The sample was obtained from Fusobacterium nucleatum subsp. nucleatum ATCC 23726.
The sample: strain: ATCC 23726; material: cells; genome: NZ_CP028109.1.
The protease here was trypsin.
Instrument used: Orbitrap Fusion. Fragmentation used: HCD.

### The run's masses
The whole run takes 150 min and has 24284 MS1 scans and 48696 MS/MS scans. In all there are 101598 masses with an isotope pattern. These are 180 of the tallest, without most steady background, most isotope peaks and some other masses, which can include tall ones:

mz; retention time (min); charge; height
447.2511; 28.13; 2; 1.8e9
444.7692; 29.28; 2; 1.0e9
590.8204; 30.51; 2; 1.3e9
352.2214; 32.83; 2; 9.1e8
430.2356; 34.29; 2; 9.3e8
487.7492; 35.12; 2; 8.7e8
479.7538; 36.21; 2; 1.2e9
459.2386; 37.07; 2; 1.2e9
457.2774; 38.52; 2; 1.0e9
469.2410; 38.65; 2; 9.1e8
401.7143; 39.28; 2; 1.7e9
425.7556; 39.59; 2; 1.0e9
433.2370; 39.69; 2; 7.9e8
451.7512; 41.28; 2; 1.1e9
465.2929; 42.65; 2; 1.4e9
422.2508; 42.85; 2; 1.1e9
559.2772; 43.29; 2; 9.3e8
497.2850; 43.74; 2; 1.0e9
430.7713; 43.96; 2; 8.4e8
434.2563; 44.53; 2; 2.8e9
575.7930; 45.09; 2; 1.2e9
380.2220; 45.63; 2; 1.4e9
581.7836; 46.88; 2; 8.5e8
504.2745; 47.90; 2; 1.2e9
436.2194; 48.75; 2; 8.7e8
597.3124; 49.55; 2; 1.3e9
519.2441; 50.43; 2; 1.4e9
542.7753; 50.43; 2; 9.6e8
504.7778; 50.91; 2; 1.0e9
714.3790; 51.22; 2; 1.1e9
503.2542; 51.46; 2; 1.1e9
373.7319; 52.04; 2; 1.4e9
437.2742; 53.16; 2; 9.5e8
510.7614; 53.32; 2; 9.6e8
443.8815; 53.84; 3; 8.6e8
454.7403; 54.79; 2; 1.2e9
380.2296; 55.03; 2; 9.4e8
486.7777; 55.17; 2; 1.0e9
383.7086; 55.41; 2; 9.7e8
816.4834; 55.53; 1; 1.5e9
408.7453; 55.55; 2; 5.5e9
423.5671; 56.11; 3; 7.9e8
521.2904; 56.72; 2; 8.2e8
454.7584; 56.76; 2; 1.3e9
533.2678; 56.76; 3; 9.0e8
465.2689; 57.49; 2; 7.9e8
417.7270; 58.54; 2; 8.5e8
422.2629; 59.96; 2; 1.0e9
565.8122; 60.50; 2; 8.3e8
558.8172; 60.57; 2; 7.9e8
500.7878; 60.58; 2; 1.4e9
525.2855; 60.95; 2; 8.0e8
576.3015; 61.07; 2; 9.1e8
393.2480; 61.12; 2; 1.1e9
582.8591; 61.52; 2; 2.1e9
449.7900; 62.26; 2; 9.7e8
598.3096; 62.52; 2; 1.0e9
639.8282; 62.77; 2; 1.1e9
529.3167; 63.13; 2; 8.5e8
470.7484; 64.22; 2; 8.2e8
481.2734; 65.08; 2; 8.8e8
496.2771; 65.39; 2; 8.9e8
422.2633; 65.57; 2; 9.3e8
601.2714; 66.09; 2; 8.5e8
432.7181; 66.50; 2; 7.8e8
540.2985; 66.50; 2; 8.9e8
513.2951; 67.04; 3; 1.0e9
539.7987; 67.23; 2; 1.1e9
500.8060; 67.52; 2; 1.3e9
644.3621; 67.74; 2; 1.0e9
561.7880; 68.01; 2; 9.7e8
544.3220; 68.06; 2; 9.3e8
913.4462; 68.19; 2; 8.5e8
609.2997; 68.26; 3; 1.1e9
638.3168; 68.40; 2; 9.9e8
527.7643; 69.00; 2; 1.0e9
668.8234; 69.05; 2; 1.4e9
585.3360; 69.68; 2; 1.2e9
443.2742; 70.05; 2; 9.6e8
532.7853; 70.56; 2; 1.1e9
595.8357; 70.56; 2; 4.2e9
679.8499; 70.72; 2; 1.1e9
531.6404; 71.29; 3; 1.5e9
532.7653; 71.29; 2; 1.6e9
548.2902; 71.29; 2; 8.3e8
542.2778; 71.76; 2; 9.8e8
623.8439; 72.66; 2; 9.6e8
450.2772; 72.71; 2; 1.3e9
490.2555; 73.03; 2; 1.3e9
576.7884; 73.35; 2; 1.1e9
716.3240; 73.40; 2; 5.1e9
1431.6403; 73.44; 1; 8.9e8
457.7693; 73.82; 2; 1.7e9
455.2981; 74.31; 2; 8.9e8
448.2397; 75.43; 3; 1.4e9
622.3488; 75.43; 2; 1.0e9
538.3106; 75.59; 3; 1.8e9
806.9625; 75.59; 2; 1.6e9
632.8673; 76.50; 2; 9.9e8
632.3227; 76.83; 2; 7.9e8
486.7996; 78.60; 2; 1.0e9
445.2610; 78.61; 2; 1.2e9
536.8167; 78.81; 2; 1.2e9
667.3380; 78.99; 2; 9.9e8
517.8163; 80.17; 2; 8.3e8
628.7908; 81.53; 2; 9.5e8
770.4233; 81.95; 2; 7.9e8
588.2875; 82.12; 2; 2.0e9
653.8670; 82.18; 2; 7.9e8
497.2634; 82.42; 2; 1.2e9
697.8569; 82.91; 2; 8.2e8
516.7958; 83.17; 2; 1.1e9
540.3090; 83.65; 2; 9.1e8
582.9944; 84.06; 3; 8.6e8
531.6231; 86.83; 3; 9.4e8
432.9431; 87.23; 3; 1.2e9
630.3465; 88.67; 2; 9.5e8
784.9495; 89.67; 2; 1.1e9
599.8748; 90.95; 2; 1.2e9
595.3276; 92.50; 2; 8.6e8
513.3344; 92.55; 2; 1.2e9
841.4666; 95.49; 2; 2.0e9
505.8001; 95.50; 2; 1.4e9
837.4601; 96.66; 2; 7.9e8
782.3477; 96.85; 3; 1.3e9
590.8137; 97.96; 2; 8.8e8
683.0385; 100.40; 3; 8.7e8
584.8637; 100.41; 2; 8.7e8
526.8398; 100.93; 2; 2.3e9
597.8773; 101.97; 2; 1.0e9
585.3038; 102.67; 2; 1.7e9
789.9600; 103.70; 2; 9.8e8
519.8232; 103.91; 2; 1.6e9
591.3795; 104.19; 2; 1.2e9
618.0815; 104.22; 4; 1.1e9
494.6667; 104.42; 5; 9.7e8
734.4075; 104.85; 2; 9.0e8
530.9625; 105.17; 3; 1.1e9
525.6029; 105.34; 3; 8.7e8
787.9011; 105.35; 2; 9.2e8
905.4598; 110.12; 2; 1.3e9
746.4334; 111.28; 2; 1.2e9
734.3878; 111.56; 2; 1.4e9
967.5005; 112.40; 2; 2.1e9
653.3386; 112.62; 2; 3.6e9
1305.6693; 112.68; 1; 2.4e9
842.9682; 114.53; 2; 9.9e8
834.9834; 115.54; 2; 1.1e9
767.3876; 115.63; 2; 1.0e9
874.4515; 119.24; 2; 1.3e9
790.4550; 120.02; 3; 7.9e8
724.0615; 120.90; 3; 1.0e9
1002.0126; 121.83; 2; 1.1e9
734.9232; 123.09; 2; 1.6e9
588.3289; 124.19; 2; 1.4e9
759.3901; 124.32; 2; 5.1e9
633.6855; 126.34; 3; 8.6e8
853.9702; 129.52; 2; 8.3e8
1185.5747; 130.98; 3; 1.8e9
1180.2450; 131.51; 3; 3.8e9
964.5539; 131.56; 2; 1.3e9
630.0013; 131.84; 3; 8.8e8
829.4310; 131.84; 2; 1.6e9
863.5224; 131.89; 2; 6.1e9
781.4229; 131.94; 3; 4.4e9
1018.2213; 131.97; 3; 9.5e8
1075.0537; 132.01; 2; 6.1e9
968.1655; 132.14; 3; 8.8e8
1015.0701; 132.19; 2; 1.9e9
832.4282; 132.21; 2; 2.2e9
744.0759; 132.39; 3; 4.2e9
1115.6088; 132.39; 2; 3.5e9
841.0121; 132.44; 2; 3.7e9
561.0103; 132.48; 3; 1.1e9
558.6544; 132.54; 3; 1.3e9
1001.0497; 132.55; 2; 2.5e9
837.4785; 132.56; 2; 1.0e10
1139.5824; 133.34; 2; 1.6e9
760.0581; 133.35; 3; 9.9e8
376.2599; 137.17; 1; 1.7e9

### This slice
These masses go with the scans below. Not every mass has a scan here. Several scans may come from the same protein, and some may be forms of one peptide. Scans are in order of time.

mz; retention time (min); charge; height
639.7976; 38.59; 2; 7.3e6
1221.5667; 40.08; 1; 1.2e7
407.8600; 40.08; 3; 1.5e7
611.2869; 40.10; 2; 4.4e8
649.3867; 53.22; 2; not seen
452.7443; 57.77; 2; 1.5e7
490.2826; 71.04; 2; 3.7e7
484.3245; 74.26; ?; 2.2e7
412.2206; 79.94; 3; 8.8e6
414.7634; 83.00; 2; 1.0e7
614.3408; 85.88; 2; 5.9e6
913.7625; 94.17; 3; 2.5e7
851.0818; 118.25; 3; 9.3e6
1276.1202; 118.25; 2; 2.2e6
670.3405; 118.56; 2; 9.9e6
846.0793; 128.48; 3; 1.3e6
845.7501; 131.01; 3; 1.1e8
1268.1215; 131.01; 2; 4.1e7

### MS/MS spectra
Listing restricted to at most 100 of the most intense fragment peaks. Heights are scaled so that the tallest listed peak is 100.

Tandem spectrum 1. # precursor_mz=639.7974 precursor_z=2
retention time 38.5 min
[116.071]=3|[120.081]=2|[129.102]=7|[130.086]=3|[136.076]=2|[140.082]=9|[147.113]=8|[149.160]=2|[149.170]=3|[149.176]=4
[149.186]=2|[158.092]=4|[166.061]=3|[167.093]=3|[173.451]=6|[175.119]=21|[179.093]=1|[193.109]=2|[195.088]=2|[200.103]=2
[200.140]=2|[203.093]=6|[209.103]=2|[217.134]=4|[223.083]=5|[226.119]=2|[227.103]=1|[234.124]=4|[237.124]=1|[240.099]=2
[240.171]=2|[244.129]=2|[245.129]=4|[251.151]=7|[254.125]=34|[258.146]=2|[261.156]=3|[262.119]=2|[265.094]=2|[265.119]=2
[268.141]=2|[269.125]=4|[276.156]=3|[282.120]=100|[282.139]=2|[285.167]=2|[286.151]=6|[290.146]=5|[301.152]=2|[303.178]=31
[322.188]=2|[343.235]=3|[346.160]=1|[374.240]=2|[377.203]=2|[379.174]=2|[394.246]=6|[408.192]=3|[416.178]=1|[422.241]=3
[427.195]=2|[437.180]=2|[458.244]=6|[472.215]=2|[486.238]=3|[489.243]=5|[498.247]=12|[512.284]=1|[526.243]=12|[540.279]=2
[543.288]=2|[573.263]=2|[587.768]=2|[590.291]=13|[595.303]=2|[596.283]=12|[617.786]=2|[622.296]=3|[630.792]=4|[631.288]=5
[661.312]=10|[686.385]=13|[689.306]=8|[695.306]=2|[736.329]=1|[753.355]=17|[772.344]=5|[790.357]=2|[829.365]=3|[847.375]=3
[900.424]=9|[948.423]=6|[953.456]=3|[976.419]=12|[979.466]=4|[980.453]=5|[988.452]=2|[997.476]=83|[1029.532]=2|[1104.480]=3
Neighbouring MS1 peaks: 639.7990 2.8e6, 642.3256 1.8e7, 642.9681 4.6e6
Matched peaks:
* 175.119 = y1 +R
* 303.178 = y2 +Q
* 489.243 = y4 +GE
* 590.291 = y5 +T
* 753.355 = y6 +Y
* 900.424 = y7 +F
* 997.476 = y8 +P
* 596.283 = y9++ +H[Carbamidomethyl]
* 282.120 = b2 +SH[Carbamidomethyl]
* 379.174 = b3 +P
* 526.243 = b4 +F
* 689.306 = b5 +Y
* 790.357 = b6 +T
* 847.375 = b7 +G
* 976.419 = b8 +E
* 1104.480 = b9 +Q
* 158.092 = y1-NH3
* 285.167 = y2-H2O
* 286.151 = y2-NH3
* 472.215 = y4-NH3
* 573.263 = y5-NH3
* 736.329 = y6-NH3
* 979.466 = y8-H2O
* 980.453 = y8-NH3
* 587.768 = y9-NH3++
* 772.344 = b6-H2O
* 829.365 = b7-H2O
* 254.125 = a2
* 498.247 = a4
* 661.312 = a5
* 948.423 = a8
* 630.792 = precursor-H2O++
* 631.288 = precursor-NH3++
* 217.134 = int. PF-CO
* 237.124 = int. YT-CO
* 245.129 = int. PF
* 265.119 = int. YT
* 408.192 = int. PFY
* 416.178 = int. TGEQ
* 695.306 = int. PFYTGE
* 120.081 = Imm-F
* 136.076 = Imm-Y
Rank 1: SH[Carbamidomethyl]PFYTGEQR
Conf.: 0.75
Not ruled out: other (prob. 0.25)
Protein: Large ribosomal subunit protein bL31 (rpmE, Q8RG36), if the peptide is right

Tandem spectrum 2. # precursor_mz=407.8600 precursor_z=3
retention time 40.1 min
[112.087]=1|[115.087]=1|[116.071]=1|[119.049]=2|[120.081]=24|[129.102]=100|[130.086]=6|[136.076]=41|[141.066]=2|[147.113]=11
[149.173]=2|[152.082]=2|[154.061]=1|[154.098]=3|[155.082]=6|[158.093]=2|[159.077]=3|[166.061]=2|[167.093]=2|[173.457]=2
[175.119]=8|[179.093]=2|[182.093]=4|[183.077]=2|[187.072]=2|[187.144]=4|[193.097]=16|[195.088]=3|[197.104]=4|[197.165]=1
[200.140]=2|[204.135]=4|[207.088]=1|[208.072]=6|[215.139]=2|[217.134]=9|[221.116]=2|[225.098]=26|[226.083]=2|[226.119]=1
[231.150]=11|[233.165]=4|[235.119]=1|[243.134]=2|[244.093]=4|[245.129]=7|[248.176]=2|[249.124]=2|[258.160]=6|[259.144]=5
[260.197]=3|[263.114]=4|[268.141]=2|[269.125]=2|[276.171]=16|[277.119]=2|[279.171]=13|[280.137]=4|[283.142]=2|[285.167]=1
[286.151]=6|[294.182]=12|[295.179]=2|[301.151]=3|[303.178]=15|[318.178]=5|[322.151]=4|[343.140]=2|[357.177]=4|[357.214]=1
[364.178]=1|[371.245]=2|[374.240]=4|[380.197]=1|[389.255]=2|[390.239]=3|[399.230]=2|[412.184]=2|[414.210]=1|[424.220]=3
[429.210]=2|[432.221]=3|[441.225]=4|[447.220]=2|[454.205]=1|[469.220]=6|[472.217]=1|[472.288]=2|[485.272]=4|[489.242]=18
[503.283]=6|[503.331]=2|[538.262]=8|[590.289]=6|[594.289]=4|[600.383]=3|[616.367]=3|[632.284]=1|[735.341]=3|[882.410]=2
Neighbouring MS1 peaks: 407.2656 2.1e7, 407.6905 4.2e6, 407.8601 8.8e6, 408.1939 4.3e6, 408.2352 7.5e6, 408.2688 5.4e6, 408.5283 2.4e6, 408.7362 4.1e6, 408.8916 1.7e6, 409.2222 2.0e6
Matched peaks:
* 175.119 = y1 +R
* 303.178 = y2 +Q
* 432.221 = y3 +E
* 489.242 = y4 +G
* 590.289 = y5 +T
* 225.098 = b2 +SH
* 322.151 = b3 +P
* 469.220 = b4 +F
* 632.284 = b5 +Y
* 158.093 = y1-NH3
* 285.167 = y2-H2O
* 286.151 = y2-NH3
* 414.210 = y3-H2O
* 472.217 = y4-NH3
* 735.341 = y6-H2O
* 882.410 = y7-H2O
* 207.088 = b2-H2O
* 197.104 = a2
* 441.225 = a4
* 112.087 = Imm-R-NH3
* 120.081 = Imm-F
* 136.076 = Imm-Y
Rank 1: SHPFYTGEQR
Conf.: 0.99
Protein: Large ribosomal subunit protein bL31 (rpmE, Q8RG36)

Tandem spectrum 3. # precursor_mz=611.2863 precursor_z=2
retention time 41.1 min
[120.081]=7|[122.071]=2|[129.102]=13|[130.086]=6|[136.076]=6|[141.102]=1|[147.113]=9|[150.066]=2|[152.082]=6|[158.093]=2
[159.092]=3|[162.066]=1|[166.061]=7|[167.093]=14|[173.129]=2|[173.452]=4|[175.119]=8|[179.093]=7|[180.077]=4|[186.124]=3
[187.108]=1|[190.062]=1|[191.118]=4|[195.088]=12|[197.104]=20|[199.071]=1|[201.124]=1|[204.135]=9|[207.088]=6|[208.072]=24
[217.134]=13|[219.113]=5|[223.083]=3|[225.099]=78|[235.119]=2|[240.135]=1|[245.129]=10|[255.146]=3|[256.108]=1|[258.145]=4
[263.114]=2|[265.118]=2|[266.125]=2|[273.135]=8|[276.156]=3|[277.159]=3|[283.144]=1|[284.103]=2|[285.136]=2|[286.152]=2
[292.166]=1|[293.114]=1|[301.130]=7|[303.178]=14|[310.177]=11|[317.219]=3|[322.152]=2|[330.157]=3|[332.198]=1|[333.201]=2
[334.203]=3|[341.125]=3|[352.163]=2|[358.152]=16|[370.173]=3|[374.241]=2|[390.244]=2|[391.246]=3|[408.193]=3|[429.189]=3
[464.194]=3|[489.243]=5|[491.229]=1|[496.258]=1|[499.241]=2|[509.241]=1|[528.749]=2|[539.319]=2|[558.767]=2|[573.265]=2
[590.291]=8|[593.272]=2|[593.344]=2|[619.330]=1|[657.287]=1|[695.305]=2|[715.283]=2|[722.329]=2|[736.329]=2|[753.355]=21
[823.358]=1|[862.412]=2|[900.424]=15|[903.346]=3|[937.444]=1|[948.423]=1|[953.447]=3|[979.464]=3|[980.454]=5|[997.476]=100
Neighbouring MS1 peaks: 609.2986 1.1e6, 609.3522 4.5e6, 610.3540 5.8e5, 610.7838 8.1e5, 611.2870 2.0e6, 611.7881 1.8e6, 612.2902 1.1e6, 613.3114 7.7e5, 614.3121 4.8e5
Same neutral mass as scan 2, at another charge. Recurring here: scan 2's b2, b3, y1, y2, y4 and y5.
Matched peaks:
* 175.119 = y1 +R
* 303.178 = y2 +Q
* 489.243 = y4 +GE
* 590.291 = y5 +T
* 753.355 = y6 +Y
* 900.424 = y7 +F
* 997.476 = y8 +P
* 499.241 = y8++
* 225.099 = b2 +SH
* 322.152 = b3 +P
* 158.093 = y1-NH3
* 286.152 = y2-NH3
* 573.265 = y5-NH3
* 736.329 = y6-NH3
* 979.464 = y8-H2O
* 980.454 = y8-NH3
* 558.767 = y9-H2O++
* 207.088 = b2-H2O
* 197.104 = a2
* 217.134 = int. PF-CO
* 235.119 = int. HP
* 245.129 = int. PF
* 265.118 = int. YT
* 408.193 = int. PFY
* 509.241 = int. PFYT
* 695.305 = int. PFYTGE
* 120.081 = Imm-F
* 136.076 = Imm-Y
Rank 1: SHPFYTGEQR
Conf.: 0.99
Protein: Large ribosomal subunit protein bL31 (rpmE, Q8RG36)

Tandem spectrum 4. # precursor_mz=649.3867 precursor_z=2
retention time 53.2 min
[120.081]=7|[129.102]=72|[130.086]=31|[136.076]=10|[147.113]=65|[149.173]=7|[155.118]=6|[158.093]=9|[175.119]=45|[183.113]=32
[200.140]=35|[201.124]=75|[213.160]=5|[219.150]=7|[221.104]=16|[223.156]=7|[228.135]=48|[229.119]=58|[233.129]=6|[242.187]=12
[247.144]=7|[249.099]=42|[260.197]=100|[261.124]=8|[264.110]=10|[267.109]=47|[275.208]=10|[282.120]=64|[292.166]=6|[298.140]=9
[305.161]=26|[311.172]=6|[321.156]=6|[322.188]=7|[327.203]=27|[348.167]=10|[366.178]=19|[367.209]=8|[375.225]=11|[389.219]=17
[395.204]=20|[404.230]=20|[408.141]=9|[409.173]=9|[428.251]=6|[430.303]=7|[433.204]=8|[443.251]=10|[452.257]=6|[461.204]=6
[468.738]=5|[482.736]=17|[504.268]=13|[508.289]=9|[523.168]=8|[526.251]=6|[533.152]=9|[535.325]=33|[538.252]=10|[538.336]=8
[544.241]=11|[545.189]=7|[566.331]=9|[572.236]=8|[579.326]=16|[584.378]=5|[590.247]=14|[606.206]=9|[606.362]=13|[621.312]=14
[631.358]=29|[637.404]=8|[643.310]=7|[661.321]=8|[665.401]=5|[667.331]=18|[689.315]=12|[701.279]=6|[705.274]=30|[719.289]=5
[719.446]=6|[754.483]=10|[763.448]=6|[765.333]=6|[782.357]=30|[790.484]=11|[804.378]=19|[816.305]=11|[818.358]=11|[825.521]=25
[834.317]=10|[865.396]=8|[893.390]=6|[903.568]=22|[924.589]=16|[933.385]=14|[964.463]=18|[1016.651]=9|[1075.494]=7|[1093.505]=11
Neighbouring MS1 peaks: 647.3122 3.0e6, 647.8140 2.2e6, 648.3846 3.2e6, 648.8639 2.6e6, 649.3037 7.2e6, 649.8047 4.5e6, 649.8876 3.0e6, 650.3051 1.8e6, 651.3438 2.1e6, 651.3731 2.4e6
Matched peaks:
* 147.113 = y1 +K
* 275.208 = y2 +K
* 535.325 = y4 +PY
* 606.362 = y5 +A
* 719.446 = y6 +I
* 790.484 = y7 +A
* 903.568 = y8 +L
* 1016.651 = y9 +I
* 282.120 = b3 +SGH
* 395.204 = b4 +I
* 508.289 = b5 +L
* 579.326 = b6 +A
* 763.448 = b8 +IA
* 129.102 = y1-H2O
* 130.086 = y1-NH3
* 264.110 = b3-H2O
* 367.209 = a4
* 136.076 = Imm-Y
Rank 1: SGHILAIAPYKK
Conf.: 0.99
Protein: Putative HPr kinase/phosphorylase (hprK, Q8R5N8)

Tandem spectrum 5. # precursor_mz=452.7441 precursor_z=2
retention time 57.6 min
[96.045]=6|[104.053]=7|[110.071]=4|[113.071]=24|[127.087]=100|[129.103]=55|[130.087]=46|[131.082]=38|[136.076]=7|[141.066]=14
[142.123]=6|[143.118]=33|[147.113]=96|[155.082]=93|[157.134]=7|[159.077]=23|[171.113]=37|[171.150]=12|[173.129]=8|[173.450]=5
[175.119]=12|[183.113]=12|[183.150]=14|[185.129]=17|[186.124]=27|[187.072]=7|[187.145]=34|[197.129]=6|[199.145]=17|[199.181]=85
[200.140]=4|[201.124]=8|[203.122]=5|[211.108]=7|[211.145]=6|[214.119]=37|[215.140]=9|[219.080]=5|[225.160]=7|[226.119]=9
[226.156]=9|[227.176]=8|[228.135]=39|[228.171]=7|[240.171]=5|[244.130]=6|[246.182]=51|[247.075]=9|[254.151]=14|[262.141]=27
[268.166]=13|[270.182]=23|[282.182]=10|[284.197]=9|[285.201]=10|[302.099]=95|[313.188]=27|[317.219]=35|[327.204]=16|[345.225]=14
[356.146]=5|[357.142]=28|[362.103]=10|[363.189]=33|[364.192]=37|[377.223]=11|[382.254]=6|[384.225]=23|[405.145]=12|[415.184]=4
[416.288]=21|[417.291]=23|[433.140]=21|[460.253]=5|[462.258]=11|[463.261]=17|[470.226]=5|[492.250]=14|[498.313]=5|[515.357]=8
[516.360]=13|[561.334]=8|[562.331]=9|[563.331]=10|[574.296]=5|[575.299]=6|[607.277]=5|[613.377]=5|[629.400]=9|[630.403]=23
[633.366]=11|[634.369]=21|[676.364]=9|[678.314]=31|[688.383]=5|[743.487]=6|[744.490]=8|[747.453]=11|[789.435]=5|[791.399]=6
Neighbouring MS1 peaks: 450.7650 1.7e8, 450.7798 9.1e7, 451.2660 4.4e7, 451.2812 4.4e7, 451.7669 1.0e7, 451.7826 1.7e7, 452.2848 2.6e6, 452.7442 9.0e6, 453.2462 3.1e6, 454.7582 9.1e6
Matched peaks:
* 147.113 = y1 +K
* 246.182 = y2 +V
* 377.223 = y3 +M
* 492.250 = y4 +D
* 607.277 = y5 +D
* 678.314 = y6 +A
* 791.399 = y7 +I
* 227.176 = b2 +LI
* 129.103 = y1-H2O
* 130.087 = y1-NH3
* 228.171 = y2-H2O
* 199.181 = a2
* 104.053 = Imm-M
Rank 1: LIADDMVK
Conf.: 0.99
Protein: Putative HPr kinase/phosphorylase (hprK, Q8R5N8)

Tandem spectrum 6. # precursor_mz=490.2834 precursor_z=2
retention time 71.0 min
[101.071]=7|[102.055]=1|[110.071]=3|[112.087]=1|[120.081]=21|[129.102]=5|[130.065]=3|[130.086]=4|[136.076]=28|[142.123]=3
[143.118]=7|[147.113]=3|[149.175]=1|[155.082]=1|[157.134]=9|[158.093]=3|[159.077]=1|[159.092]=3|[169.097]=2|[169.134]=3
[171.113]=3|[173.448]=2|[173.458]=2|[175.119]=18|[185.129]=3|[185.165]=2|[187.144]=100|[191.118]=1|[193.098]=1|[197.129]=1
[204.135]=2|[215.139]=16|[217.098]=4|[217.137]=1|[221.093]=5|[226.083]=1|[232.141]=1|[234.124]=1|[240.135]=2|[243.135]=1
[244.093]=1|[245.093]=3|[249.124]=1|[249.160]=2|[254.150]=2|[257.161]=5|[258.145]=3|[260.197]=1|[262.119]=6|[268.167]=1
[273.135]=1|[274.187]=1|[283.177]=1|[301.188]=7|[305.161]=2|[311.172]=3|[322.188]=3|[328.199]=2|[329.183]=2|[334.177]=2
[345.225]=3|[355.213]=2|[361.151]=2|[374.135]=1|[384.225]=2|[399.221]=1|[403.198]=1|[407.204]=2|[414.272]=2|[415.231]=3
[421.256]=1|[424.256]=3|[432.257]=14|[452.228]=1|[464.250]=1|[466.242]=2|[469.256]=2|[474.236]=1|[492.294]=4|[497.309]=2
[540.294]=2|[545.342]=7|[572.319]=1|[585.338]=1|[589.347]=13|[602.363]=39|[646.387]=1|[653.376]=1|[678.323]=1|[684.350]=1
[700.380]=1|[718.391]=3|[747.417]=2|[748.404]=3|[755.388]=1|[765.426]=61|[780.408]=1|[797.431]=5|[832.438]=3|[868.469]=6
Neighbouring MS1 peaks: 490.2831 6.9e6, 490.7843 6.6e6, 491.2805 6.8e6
Matched peaks:
* 175.119 = y1 +R
* 274.187 = y2 +V
* 345.225 = y3 +A
* 432.257 = y4 +S
* 545.342 = y5 +L
* 602.363 = y6 +G
* 765.426 = y7 +Y
* 215.139 = b2 +TL
* 158.093 = y1-NH3
* 257.161 = y2-NH3
* 328.199 = y3-NH3
* 415.231 = y4-NH3
* 585.338 = y6-NH3
* 747.417 = y7-H2O
* 748.404 = y7-NH3
* 197.129 = b2-H2O
* 187.144 = a2
* 143.118 = int. GL-CO
* 159.077 = int. SA
* 171.113 = int. GL
* 193.098 = int. YG-CO
* 221.093 = int. YG
* 240.135 = int. GLS-H2O
* 258.145 = int. GLS
* 329.183 = int. GLSA
* 334.177 = int. LYG
* 112.087 = Imm-R-NH3
* 136.076 = Imm-Y
Rank 1: TLYGLSAVR
Conf.: 0.99
Protein: Putative HPr kinase/phosphorylase (hprK, Q8R5N8)

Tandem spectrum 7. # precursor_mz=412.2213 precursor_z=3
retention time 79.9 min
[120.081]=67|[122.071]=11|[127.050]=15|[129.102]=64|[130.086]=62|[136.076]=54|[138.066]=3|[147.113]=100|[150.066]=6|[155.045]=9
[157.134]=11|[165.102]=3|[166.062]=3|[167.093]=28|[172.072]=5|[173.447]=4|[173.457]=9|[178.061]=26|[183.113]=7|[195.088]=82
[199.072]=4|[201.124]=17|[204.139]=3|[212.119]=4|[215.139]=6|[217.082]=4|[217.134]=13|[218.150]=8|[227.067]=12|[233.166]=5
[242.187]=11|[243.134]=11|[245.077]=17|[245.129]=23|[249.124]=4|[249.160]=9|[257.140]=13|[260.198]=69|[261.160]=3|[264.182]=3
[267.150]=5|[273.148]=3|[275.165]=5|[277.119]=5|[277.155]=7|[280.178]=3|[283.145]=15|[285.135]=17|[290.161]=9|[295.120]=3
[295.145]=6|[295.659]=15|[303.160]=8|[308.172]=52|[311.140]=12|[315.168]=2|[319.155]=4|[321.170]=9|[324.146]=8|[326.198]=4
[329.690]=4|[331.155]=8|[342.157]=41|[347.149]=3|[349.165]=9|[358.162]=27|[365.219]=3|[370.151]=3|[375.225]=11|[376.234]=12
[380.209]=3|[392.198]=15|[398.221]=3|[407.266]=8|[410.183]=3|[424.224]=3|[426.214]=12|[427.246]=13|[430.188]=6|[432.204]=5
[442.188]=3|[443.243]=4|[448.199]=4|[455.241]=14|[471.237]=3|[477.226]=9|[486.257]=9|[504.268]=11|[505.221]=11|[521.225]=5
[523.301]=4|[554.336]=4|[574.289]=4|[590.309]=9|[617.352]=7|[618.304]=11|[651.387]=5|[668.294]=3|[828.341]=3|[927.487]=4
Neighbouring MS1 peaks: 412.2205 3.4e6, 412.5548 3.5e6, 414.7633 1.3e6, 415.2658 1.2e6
Matched peaks:
* 147.113 = y1 +K
* 260.198 = y2 +I
* 375.225 = y3 +D
* 504.268 = y4 +E
* 617.352 = y5 +L
* 927.487 = y7 +FY
* 308.172 = b3 +LGH
* 455.241 = b4 +F
* 618.304 = b5 +Y
* 129.102 = y1-H2O
* 130.086 = y1-NH3
* 242.187 = y2-H2O
* 486.257 = y4-H2O
* 290.161 = b3-H2O
* 280.178 = a3
* 427.246 = a4
* 590.309 = a5
* 342.157 = int. GHF
* 358.162 = int. LED
* 424.224 = int. FYL
* 448.199 = int. HFY
* 505.221 = int. GHFY
* 521.225 = int. YLED
* 120.081 = Imm-F
* 136.076 = Imm-Y
Rank 1: LGHFYLEDIK
Conf.: 0.99
Protein: Putative HPr kinase/phosphorylase (hprK, Q8R5N8)

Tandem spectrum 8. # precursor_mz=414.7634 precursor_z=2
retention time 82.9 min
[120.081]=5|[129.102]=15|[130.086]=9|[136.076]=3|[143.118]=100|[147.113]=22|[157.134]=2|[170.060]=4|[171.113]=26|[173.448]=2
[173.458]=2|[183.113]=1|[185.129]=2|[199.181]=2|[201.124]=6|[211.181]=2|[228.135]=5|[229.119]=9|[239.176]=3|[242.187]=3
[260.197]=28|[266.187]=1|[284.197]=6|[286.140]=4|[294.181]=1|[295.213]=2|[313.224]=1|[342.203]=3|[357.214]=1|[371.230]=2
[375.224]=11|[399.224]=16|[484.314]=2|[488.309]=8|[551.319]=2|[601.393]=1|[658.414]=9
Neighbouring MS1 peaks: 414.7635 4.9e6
Matched peaks:
* 147.113 = y1 +K
* 260.197 = y2 +I
* 375.224 = y3 +D
* 488.309 = y4 +I
* 601.393 = y5 +I
* 658.414 = y6 +G
* 171.113 = b2 +GL
* 228.135 = b3 +G
* 129.102 = y1-H2O
* 130.086 = y1-NH3
* 242.187 = y2-H2O
* 357.214 = y3-H2O
* 551.319 = b6-H2O
* 143.118 = a2
* 201.124 = int. ID-CO
* 229.119 = int. ID
* 284.197 = int. LGI
* 342.203 = int. IID
* 399.224 = int. GIID
Rank 1: GLGIIDIK
Conf.: 0.99
Protein: Putative HPr kinase/phosphorylase (hprK, Q8R5N8)

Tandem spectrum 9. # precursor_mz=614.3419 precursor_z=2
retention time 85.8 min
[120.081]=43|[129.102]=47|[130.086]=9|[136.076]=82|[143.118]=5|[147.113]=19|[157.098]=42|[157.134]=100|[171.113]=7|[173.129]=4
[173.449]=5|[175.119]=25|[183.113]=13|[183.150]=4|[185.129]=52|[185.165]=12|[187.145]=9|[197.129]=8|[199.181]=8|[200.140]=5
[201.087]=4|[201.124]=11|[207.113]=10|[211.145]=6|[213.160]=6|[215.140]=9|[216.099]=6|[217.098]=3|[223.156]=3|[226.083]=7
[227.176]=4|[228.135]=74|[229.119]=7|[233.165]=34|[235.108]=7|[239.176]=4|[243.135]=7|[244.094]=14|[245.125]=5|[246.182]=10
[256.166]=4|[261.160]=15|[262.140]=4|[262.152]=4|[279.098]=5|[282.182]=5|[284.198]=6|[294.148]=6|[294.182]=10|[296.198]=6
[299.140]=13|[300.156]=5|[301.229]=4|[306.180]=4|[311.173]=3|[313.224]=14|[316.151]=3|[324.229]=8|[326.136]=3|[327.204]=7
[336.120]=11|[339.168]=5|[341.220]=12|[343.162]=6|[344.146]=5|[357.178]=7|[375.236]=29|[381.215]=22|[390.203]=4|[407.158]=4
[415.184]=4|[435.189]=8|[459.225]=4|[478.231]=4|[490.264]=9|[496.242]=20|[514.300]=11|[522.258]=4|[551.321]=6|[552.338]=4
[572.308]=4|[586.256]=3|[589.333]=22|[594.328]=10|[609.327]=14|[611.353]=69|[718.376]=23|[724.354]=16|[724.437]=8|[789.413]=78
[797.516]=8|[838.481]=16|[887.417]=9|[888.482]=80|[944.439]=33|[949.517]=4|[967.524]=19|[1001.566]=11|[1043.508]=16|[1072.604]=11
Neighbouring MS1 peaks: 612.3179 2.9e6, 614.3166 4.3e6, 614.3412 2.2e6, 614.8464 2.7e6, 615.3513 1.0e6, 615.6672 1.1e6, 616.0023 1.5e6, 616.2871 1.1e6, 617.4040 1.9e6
Matched peaks:
* 175.119 = y1 +R
* 514.300 = y4 +PIE
* 611.353 = y5 +P
* 306.180 = y5++
* 724.437 = y6 +L
* 838.481 = y7 +N
* 967.524 = y8 +E
* 261.160 = b2 +FL
* 390.203 = b3 +E
* 594.328 = y5-NH3
* 949.517 = y8-H2O
* 233.165 = a2
* 120.081 = Imm-F
Rank 1: FLENLPPIER
Conf.: 0.99
Protein: Putative HPr kinase/phosphorylase (hprK, Q8R5N8)
Probably co-isolated: GVAIVAEVDLSR (2+, m/z 614.85): b2 157.098, b3 228.135, y2 262.152, b4 341.220, y3 375.236, y4 490.264, y5 589.333, y6 718.376, y7 789.413, y8 888.482, y9 1001.566, y10 1072.604

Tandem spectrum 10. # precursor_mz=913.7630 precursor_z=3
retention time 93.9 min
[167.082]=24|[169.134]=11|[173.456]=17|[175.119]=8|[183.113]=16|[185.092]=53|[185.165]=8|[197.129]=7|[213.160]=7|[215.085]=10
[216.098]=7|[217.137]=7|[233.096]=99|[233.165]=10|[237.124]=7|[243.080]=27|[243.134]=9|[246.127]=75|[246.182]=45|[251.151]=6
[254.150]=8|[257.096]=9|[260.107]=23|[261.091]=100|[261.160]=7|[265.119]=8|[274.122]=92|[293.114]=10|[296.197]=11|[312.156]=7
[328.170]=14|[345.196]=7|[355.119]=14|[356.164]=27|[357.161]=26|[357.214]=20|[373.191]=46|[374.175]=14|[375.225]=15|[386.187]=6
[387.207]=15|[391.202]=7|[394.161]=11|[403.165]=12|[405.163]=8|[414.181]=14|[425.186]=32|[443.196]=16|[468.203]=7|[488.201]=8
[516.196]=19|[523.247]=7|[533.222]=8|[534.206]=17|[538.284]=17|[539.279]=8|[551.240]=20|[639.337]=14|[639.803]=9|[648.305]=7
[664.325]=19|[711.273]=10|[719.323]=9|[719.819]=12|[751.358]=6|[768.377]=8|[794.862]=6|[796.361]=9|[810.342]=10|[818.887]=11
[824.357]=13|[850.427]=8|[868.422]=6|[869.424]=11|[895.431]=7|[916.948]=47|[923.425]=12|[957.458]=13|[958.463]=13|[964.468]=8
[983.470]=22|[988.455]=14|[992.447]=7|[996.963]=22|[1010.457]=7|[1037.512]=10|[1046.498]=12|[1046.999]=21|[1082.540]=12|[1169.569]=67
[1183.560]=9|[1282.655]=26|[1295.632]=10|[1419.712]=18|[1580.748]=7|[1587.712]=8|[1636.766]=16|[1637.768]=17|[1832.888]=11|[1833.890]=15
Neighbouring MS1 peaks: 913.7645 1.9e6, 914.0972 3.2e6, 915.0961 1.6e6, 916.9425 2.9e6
Matched peaks: none
Rank 1: no confident match
Some peaks fit a peptide that may have been co-isolated: EMIC[Carbamidomethyl]IVC[Carbamidomethyl]PVGC[Carbamidomethyl]HISVNTETYEVK (3+, m/z 913.43): y2 246.182, b2 261.091, b3 374.175, y3 375.225, b4 534.206, y4 538.284, y5 639.337, y6 768.377, y7 869.424, y8 983.470, y9 1082.540, y10 1169.569, y11 1282.655, y12 1419.712, y14 1636.766, y16 1832.888

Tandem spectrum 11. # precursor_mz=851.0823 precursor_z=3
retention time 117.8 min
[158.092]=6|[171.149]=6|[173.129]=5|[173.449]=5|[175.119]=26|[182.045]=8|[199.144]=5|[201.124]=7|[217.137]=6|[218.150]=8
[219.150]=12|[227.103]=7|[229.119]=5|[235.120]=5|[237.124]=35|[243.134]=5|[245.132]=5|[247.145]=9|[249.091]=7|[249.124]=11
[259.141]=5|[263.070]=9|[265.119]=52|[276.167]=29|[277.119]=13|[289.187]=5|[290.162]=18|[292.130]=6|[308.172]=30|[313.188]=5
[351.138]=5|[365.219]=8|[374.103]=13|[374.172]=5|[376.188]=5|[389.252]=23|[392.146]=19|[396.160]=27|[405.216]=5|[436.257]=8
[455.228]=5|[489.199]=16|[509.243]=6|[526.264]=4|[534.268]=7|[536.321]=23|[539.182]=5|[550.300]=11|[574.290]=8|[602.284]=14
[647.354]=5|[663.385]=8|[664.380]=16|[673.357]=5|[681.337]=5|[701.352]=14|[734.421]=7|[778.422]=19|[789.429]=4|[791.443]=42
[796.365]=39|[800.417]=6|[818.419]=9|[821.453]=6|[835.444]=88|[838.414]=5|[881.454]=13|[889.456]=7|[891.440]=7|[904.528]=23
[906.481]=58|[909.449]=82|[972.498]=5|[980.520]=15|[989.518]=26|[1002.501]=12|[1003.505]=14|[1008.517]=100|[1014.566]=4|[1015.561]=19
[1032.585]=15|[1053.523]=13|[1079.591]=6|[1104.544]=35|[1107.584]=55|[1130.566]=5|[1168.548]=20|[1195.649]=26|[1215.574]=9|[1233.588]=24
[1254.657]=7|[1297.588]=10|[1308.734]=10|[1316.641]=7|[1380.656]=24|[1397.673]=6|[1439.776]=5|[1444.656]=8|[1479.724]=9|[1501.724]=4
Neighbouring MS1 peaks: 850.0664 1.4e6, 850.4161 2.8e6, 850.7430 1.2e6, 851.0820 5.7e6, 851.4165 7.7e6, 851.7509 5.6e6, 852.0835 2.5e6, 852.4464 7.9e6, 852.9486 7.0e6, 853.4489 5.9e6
Matched peaks:
* 175.119 = y1 +R
* 276.167 = y2 +T
* 389.252 = y3 +L
* 536.321 = y4 +F
* 664.380 = y5 +Q
* 778.422 = y6 +N
* 835.444 = y7 +G
* 906.481 = y8 +A
* 1053.523 = y9 +M[Oxidation]
* 1168.548 = y10 +D
* 1297.588 = y11 +E
* 1444.656 = y12 +F
* 308.172 = b3 +GIH
* 534.268 = b5 +PE
* 681.337 = b6 +F
* 796.365 = b7 +D
* 909.449 = b8 +L
* 455.228 = b8++
* 1008.517 = b9 +V
* 1107.584 = b10 +V
* 1254.657 = b11 +F
* 158.092 = y1-NH3
* 259.141 = y2-NH3
* 647.354 = y5-NH3
* 818.419 = y7-NH3
* 889.456 = y8-NH3
* 989.518 = y9-CH4SO
* 1104.544 = y10-CH4SO
* 1233.588 = y11-CH4SO
* 1380.656 = y12-CH4SO
* 1479.724 = y13-CH4SO
* 290.162 = b3-H2O
* 891.440 = b8-H2O
* 881.454 = a8
* 980.520 = a9
* 1079.591 = a10
* 171.149 = int. VV-CO
* 199.144 = int. VV
* 201.124 = int. DL-CO
* 219.150 = int. VF-CO
* 227.103 = int. PE
* 229.119 = int. DL
* 235.120 = int. HP
* 247.145 = int. VF
* 249.124 = int. EF-CO
* 263.070 = int. DM[Oxidation]
* 277.119 = int. EF
* 374.172 = int. PEF
* 376.188 = int. FDL
* 392.146 = int. EFD
* 489.199 = int. PEFD
* 539.182 = int. FEDM[Oxidation]
* 602.284 = int. PEFDL
* 701.352 = int. PEFDLV
Rank 1: GIHPEFDLVVFEDM[Oxidation]AGNQFLTR
Conf.: 0.99
Protein: Large ribosomal subunit protein bL31 (rpmE, Q8RG36)

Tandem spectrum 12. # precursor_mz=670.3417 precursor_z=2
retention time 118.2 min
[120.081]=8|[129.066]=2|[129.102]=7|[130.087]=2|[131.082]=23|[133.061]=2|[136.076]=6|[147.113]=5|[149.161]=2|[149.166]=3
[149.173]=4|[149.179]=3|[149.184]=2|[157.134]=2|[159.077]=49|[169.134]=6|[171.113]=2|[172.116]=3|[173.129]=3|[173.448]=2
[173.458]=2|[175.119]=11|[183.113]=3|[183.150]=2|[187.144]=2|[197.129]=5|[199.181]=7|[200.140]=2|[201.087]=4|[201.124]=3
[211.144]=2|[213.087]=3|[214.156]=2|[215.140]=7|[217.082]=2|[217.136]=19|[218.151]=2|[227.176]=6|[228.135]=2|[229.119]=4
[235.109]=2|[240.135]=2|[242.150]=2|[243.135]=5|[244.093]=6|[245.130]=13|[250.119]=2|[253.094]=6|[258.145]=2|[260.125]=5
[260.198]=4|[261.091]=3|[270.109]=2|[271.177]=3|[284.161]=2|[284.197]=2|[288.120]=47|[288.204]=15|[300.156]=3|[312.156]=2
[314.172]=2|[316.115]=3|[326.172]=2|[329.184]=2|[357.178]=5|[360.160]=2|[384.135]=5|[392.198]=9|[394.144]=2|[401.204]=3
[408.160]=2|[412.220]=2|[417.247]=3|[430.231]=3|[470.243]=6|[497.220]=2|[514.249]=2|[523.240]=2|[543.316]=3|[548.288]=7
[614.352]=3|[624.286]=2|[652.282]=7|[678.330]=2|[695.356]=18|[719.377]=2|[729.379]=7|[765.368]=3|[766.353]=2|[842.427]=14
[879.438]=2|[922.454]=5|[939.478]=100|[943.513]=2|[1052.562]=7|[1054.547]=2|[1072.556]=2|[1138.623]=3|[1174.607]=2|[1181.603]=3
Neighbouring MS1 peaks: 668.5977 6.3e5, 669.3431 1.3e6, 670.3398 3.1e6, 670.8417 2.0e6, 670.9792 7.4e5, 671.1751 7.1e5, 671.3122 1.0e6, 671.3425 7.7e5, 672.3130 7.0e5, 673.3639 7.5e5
Matched peaks:
* 175.119 = y1 +R
* 288.204 = y2 +I
* 417.247 = y3 +E
* 548.288 = y4 +M
* 695.356 = y5 +F
* 842.427 = y6 +F
* 939.478 = y7 +P
* 470.243 = y7++
* 1052.562 = y8 +L
* 1181.603 = y9 +E
* 159.077 = b2 +SA
* 288.120 = b3 +E
* 401.204 = b4 +L
* 271.177 = y2-NH3
* 678.330 = y5-NH3
* 922.454 = y7-NH3
* 270.109 = b3-H2O
* 131.082 = a2
* 260.125 = a3
* 183.150 = int. LP-CO
* 201.087 = int. AE
* 211.144 = int. LP
* 215.140 = int. EL-CO
* 217.136 = int. PF-CO
* 243.135 = int. EL
* 245.130 = int. PF
* 261.091 = int. ME
* 314.172 = int. AEL
* 392.198 = int. PFF
* 408.160 = int. FME
* 523.240 = int. PFFM
* 652.282 = int. PFFME
* 765.368 = int. PFFMEI
* 120.081 = Imm-F
Rank 1: SAELPFFMEIR
Conf.: 0.99
Protein: Putative HPr kinase/phosphorylase (hprK, Q8R5N8)

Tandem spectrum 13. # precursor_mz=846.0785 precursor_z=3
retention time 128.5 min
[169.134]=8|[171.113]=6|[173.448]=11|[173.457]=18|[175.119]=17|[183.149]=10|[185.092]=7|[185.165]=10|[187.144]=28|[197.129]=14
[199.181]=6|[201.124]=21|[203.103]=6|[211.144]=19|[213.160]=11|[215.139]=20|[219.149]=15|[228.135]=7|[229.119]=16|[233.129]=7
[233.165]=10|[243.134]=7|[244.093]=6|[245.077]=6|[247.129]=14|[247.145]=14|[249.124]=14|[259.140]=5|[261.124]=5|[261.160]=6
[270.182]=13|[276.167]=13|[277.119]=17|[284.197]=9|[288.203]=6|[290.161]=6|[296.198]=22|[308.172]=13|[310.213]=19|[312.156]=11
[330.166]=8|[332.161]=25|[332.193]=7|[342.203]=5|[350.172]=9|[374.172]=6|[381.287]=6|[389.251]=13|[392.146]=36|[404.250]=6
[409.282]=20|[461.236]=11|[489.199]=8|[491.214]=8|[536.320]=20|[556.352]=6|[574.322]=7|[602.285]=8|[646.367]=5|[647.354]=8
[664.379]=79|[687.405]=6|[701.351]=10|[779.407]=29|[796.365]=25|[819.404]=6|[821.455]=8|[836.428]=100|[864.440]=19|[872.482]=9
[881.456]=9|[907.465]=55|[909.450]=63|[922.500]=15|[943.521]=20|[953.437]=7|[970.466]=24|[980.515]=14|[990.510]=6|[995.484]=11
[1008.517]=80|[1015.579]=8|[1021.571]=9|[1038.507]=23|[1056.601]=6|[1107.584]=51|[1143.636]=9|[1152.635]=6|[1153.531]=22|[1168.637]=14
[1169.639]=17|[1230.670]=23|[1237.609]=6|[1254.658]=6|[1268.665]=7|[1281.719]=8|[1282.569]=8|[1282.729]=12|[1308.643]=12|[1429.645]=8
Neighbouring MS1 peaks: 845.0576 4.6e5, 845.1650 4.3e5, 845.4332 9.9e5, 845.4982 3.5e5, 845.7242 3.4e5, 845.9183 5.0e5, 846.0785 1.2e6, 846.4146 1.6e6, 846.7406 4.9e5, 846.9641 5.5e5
Against scan 11, this peptide measures about 15.01 Da lighter. Recurring here: that scan's b9, b10, b11, y1, y2, y3, y4 and y5. Shifted by that mass: that scan's y9 to 1038.507, y10 to 1153.531, y11 to 1282.569, y12 to 1429.645.
Matched peaks:
* 175.119 = y1 +R
* 276.167 = y2 +T
* 389.251 = y3 +L
* 536.320 = y4 +F
* 664.379 = y5 +Q
* 779.407 = y6 +N[Deamidated]
* 836.428 = y7 +G
* 907.465 = y8 +A
* 1038.507 = y9 +M
* 1153.531 = y10 +D
* 1282.569 = y11 +E
* 1429.645 = y12 +F
* 171.113 = b2 +GI
* 308.172 = b3 +H
* 796.365 = b7
* 909.450 = b8 +L
* 1008.517 = b9 +V
* 1107.584 = b10 +V
* 1254.658 = b11 +F
* 259.140 = y2-NH3
* 646.367 = y5-H2O
* 647.354 = y5-NH3
* 819.404 = y7-NH3
* 290.161 = b3-H2O
* 990.510 = b9-H2O
* 881.456 = a8
* 980.515 = a9
* 185.165 = int. LV-CO
* 187.144 = int. LT-CO
* 197.129 = int. LT-H2O
* 201.124 = int. DL-CO
* 213.160 = int. LV
* 215.139 = int. LT
* 219.149 = int. VF-CO
* 229.119 = int. DL
* 233.165 = int. FL-CO
* 244.093 = int. N[Deamidated]Q
* 245.077 = int. ED
* 247.145 = int. VF
* 249.124 = int. EF-CO
* 261.160 = int. FL
* 277.119 = int. EF
* 374.172 = int. PEF
* 392.146 = int. EFD
* 489.199 = int. PEFD
* 491.214 = int. VFED
* 602.285 = int. PEFDL
* 701.351 = int. PEFDLV
Rank 1: GIHPEFDLVVFEDMAGN[Deamidated]QFLTR
Conf.: 0.99
Protein: Large ribosomal subunit protein bL31 (rpmE, Q8RG36)

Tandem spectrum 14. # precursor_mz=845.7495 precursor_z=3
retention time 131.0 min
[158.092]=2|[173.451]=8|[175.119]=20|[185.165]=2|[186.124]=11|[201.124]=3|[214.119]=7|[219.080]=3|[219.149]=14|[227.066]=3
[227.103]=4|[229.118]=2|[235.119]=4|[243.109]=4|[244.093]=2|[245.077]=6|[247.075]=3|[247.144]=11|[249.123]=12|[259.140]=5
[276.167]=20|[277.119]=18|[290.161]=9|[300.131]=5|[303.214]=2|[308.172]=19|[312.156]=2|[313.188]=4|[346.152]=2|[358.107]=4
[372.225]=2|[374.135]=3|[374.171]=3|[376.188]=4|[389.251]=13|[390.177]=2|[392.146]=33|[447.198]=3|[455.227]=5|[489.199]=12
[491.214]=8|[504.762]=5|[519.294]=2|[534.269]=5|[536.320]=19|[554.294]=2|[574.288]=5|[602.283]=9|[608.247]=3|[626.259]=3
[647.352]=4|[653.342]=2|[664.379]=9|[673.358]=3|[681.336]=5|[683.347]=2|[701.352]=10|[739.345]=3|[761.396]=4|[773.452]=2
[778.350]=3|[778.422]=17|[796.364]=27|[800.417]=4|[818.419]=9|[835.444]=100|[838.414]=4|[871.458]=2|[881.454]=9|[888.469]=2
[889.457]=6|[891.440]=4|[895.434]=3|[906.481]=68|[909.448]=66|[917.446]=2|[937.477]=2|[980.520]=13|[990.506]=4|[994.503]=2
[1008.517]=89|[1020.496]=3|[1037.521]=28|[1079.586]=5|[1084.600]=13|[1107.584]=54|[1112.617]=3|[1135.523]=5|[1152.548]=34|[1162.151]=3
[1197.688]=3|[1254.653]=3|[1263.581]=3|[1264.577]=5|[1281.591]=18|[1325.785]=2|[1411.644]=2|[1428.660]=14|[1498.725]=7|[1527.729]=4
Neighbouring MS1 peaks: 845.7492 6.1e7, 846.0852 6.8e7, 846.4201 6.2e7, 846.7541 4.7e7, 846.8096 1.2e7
Against scan 13, this peptide measures about 0.99 Da lighter. Shared peaks include scan 13's b9, b10, b11, y1, y2, y3, y4 and y5. Shifted by that mass: that scan's y6 to 778.422, y7 to 835.444, y8 to 906.481, y9 to 1037.521, y10 to 1152.548.
Matched peaks:
* 175.119 = y1 +R
* 276.167 = y2 +T
* 389.251 = y3 +L
* 536.320 = y4 +F
* 664.379 = y5 +Q
* 778.422 = y6 +N
* 835.444 = y7 +G
* 906.481 = y8 +A
* 1037.521 = y9 +M
* 1152.548 = y10 +D
* 1281.591 = y11 +E
* 1428.660 = y12 +F
* 1527.729 = y13 +V
* 308.172 = b3 +GIH
* 534.269 = b5 +PE
* 681.336 = b6 +F
* 796.364 = b7 +D
* 909.448 = b8 +L
* 455.227 = b8++
* 1008.517 = b9 +V
* 504.762 = b9++
* 1107.584 = b10 +V
* 554.294 = b10++
* 1254.653 = b11 +F
* 1498.725 = b13 +ED
* 158.092 = y1-NH3
* 259.140 = y2-NH3
* 372.225 = y3-NH3
* 186.124 = y3-H2O++
* 519.294 = y4-NH3
* 647.352 = y5-NH3
* 761.396 = y6-NH3
* 818.419 = y7-NH3
* 888.469 = y8-H2O
* 889.457 = y8-NH3
* 1020.496 = y9-NH3
* 1135.523 = y10-NH3
* 1263.581 = y11-H2O
* 1411.644 = y12-NH3
* 290.161 = b3-H2O
* 778.350 = b7-H2O
* 891.440 = b8-H2O
* 990.506 = b9-H2O
* 683.347 = b12-H2O++
* 653.342 = a6
* 881.454 = a8
* 980.520 = a9
* 1079.586 = a10
* 201.124 = int. DL-CO
* 219.080 = int. DM-CO
* 219.149 = int. VF-CO
* 227.066 = int. ED-H2O
* 227.103 = int. PE
* 229.118 = int. DL
* 235.119 = int. HP
* 243.109 = int. NQ
* 245.077 = int. ED
* 247.075 = int. DM
* 247.144 = int. VF
* 249.123 = int. EF-CO
* 277.119 = int. EF
* 300.131 = int. GNQ
* 374.135 = int. EFD-H2O
* 374.171 = int. PEF
* 376.188 = int. FDL
* 390.177 = int. NQF
* 392.146 = int. EFD
* 447.198 = int. GNQF
* 489.199 = int. PEFD
* 491.214 = int. VFED
* 602.283 = int. PEFDL
* 701.352 = int. PEFDLV
Rank 1: GIHPEFDLVVFEDMAGNQFLTR
Conf.: 0.99
Protein: Large ribosomal subunit protein bL31 (rpmE, Q8RG36)

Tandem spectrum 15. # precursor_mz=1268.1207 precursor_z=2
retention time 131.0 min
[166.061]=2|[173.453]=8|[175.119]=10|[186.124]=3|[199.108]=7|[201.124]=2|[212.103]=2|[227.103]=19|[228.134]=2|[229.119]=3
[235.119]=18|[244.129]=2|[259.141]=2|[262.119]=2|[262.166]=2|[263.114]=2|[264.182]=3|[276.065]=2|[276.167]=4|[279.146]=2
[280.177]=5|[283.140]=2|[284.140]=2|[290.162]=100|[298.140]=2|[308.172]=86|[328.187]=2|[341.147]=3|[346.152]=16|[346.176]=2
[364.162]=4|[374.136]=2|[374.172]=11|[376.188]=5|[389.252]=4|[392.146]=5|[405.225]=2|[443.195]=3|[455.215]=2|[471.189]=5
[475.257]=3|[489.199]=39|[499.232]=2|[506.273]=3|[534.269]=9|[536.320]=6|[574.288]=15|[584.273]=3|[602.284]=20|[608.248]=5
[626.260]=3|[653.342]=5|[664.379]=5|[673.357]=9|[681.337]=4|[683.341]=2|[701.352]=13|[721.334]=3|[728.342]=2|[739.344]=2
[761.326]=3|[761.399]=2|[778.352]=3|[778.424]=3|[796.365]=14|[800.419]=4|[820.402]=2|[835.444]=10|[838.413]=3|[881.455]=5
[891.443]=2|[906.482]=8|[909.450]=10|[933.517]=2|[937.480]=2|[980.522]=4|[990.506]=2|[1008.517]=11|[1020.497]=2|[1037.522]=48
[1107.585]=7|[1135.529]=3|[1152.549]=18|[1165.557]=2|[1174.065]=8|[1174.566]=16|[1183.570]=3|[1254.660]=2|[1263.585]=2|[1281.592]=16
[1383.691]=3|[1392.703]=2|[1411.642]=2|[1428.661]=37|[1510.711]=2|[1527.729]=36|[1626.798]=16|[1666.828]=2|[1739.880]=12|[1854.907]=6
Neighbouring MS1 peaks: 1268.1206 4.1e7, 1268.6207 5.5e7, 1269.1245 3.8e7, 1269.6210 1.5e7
Same neutral mass as scan 14, at another charge and at about the same time. The peaks in common include scan 14's y6, y7, y8, y9, y10, y11, y12 and y13.
Matched peaks:
* 175.119 = y1 +R
* 276.167 = y2 +T
* 389.252 = y3 +L
* 536.320 = y4 +F
* 664.379 = y5 +Q
* 778.424 = y6 +N
* 835.444 = y7 +G
* 906.482 = y8 +A
* 1037.522 = y9 +M
* 1152.549 = y10 +D
* 1281.592 = y11 +E
* 1428.661 = y12 +F
* 1527.729 = y13 +V
* 1626.798 = y14 +V
* 1739.880 = y15 +L
* 1854.907 = y16 +D
* 308.172 = b3 +GIH
* 405.225 = b4 +P
* 534.269 = b5 +E
* 681.337 = b6 +F
* 796.365 = b7 +D
* 909.450 = b8 +L
* 1008.517 = b9 +V
* 1107.585 = b10 +V
* 1254.660 = b11 +F
* 1383.691 = b12 +E
* 259.141 = y2-NH3
* 761.399 = y6-NH3
* 1020.497 = y9-NH3
* 1135.529 = y10-NH3
* 1263.585 = y11-H2O
* 1411.642 = y12-NH3
* 1510.711 = y13-NH3
* 1174.065 = y20-H2O++
* 1174.566 = y20-NH3++
* 290.162 = b3-H2O
* 778.352 = b7-H2O
* 891.443 = b8-H2O
* 990.506 = b9-H2O
* 683.341 = b12-H2O++
* 280.177 = a3
* 506.273 = a5
* 653.342 = a6
* 881.455 = a8
* 980.522 = a9
* 199.108 = int. PE-CO
* 201.124 = int. DL-CO
* 227.103 = int. PE
* 229.119 = int. DL
* 235.119 = int. HP
* 328.187 = int. DLV
* 346.152 = int. HPE-H2O
* 364.162 = int. HPE
* 374.136 = int. EFD-H2O
* 374.172 = int. PEF
* 376.188 = int. FDL
* 392.146 = int. EFD
* 475.257 = int. FDLV
* 489.199 = int. PEFD
* 602.284 = int. PEFDL
* 701.352 = int. PEFDLV
Rank 1: GIHPEFDLVVFEDMAGNQFLTR
Conf.: 0.99
Protein: Large ribosomal subunit protein bL31 (rpmE, Q8RG36)

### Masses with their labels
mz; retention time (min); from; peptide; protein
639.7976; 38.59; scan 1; SH[Carbamidomethyl]PFYTGEQR (uncertain); rpmE, if the peptide is right
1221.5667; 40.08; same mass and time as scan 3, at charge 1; SHPFYTGEQR; rpmE
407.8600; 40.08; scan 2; SHPFYTGEQR; rpmE
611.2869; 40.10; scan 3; SHPFYTGEQR; rpmE
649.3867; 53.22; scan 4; SGHILAIAPYKK; hprK
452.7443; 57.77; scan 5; LIADDMVK; hprK
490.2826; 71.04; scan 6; TLYGLSAVR; hprK
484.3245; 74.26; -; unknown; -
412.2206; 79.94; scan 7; LGHFYLEDIK; hprK
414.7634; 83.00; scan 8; GLGIIDIK; hprK
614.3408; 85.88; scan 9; FLENLPPIER; hprK
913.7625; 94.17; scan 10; unknown; -
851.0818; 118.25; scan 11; GIHPEFDLVVFEDM[Oxidation]AGNQFLTR; rpmE
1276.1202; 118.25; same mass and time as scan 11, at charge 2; GIHPEFDLVVFEDM[Oxidation]AGNQFLTR; rpmE
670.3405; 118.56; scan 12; SAELPFFMEIR; hprK
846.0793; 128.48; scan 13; GIHPEFDLVVFEDMAGN[Deamidated]QFLTR; rpmE
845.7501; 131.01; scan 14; GIHPEFDLVVFEDMAGNQFLTR; rpmE
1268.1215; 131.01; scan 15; GIHPEFDLVVFEDMAGNQFLTR; rpmE

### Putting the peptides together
- Scans 2, 3, 11, 13, 14 and 15: 2 peptides of Large ribosomal subunit protein bL31 (rpmE, Q8RG36). These scans cover residues 4-25 and 52-61 of its 81 residues. Scan 1 may belong here too.
- Scans 4, 5, 6, 7, 8, 9 and 12: 7 peptides of Putative HPr kinase/phosphorylase (hprK, Q8R5N8). These scans cover residues 203-212, 388-397, 431-442, 500-507 and 520-547 of its 615 residues.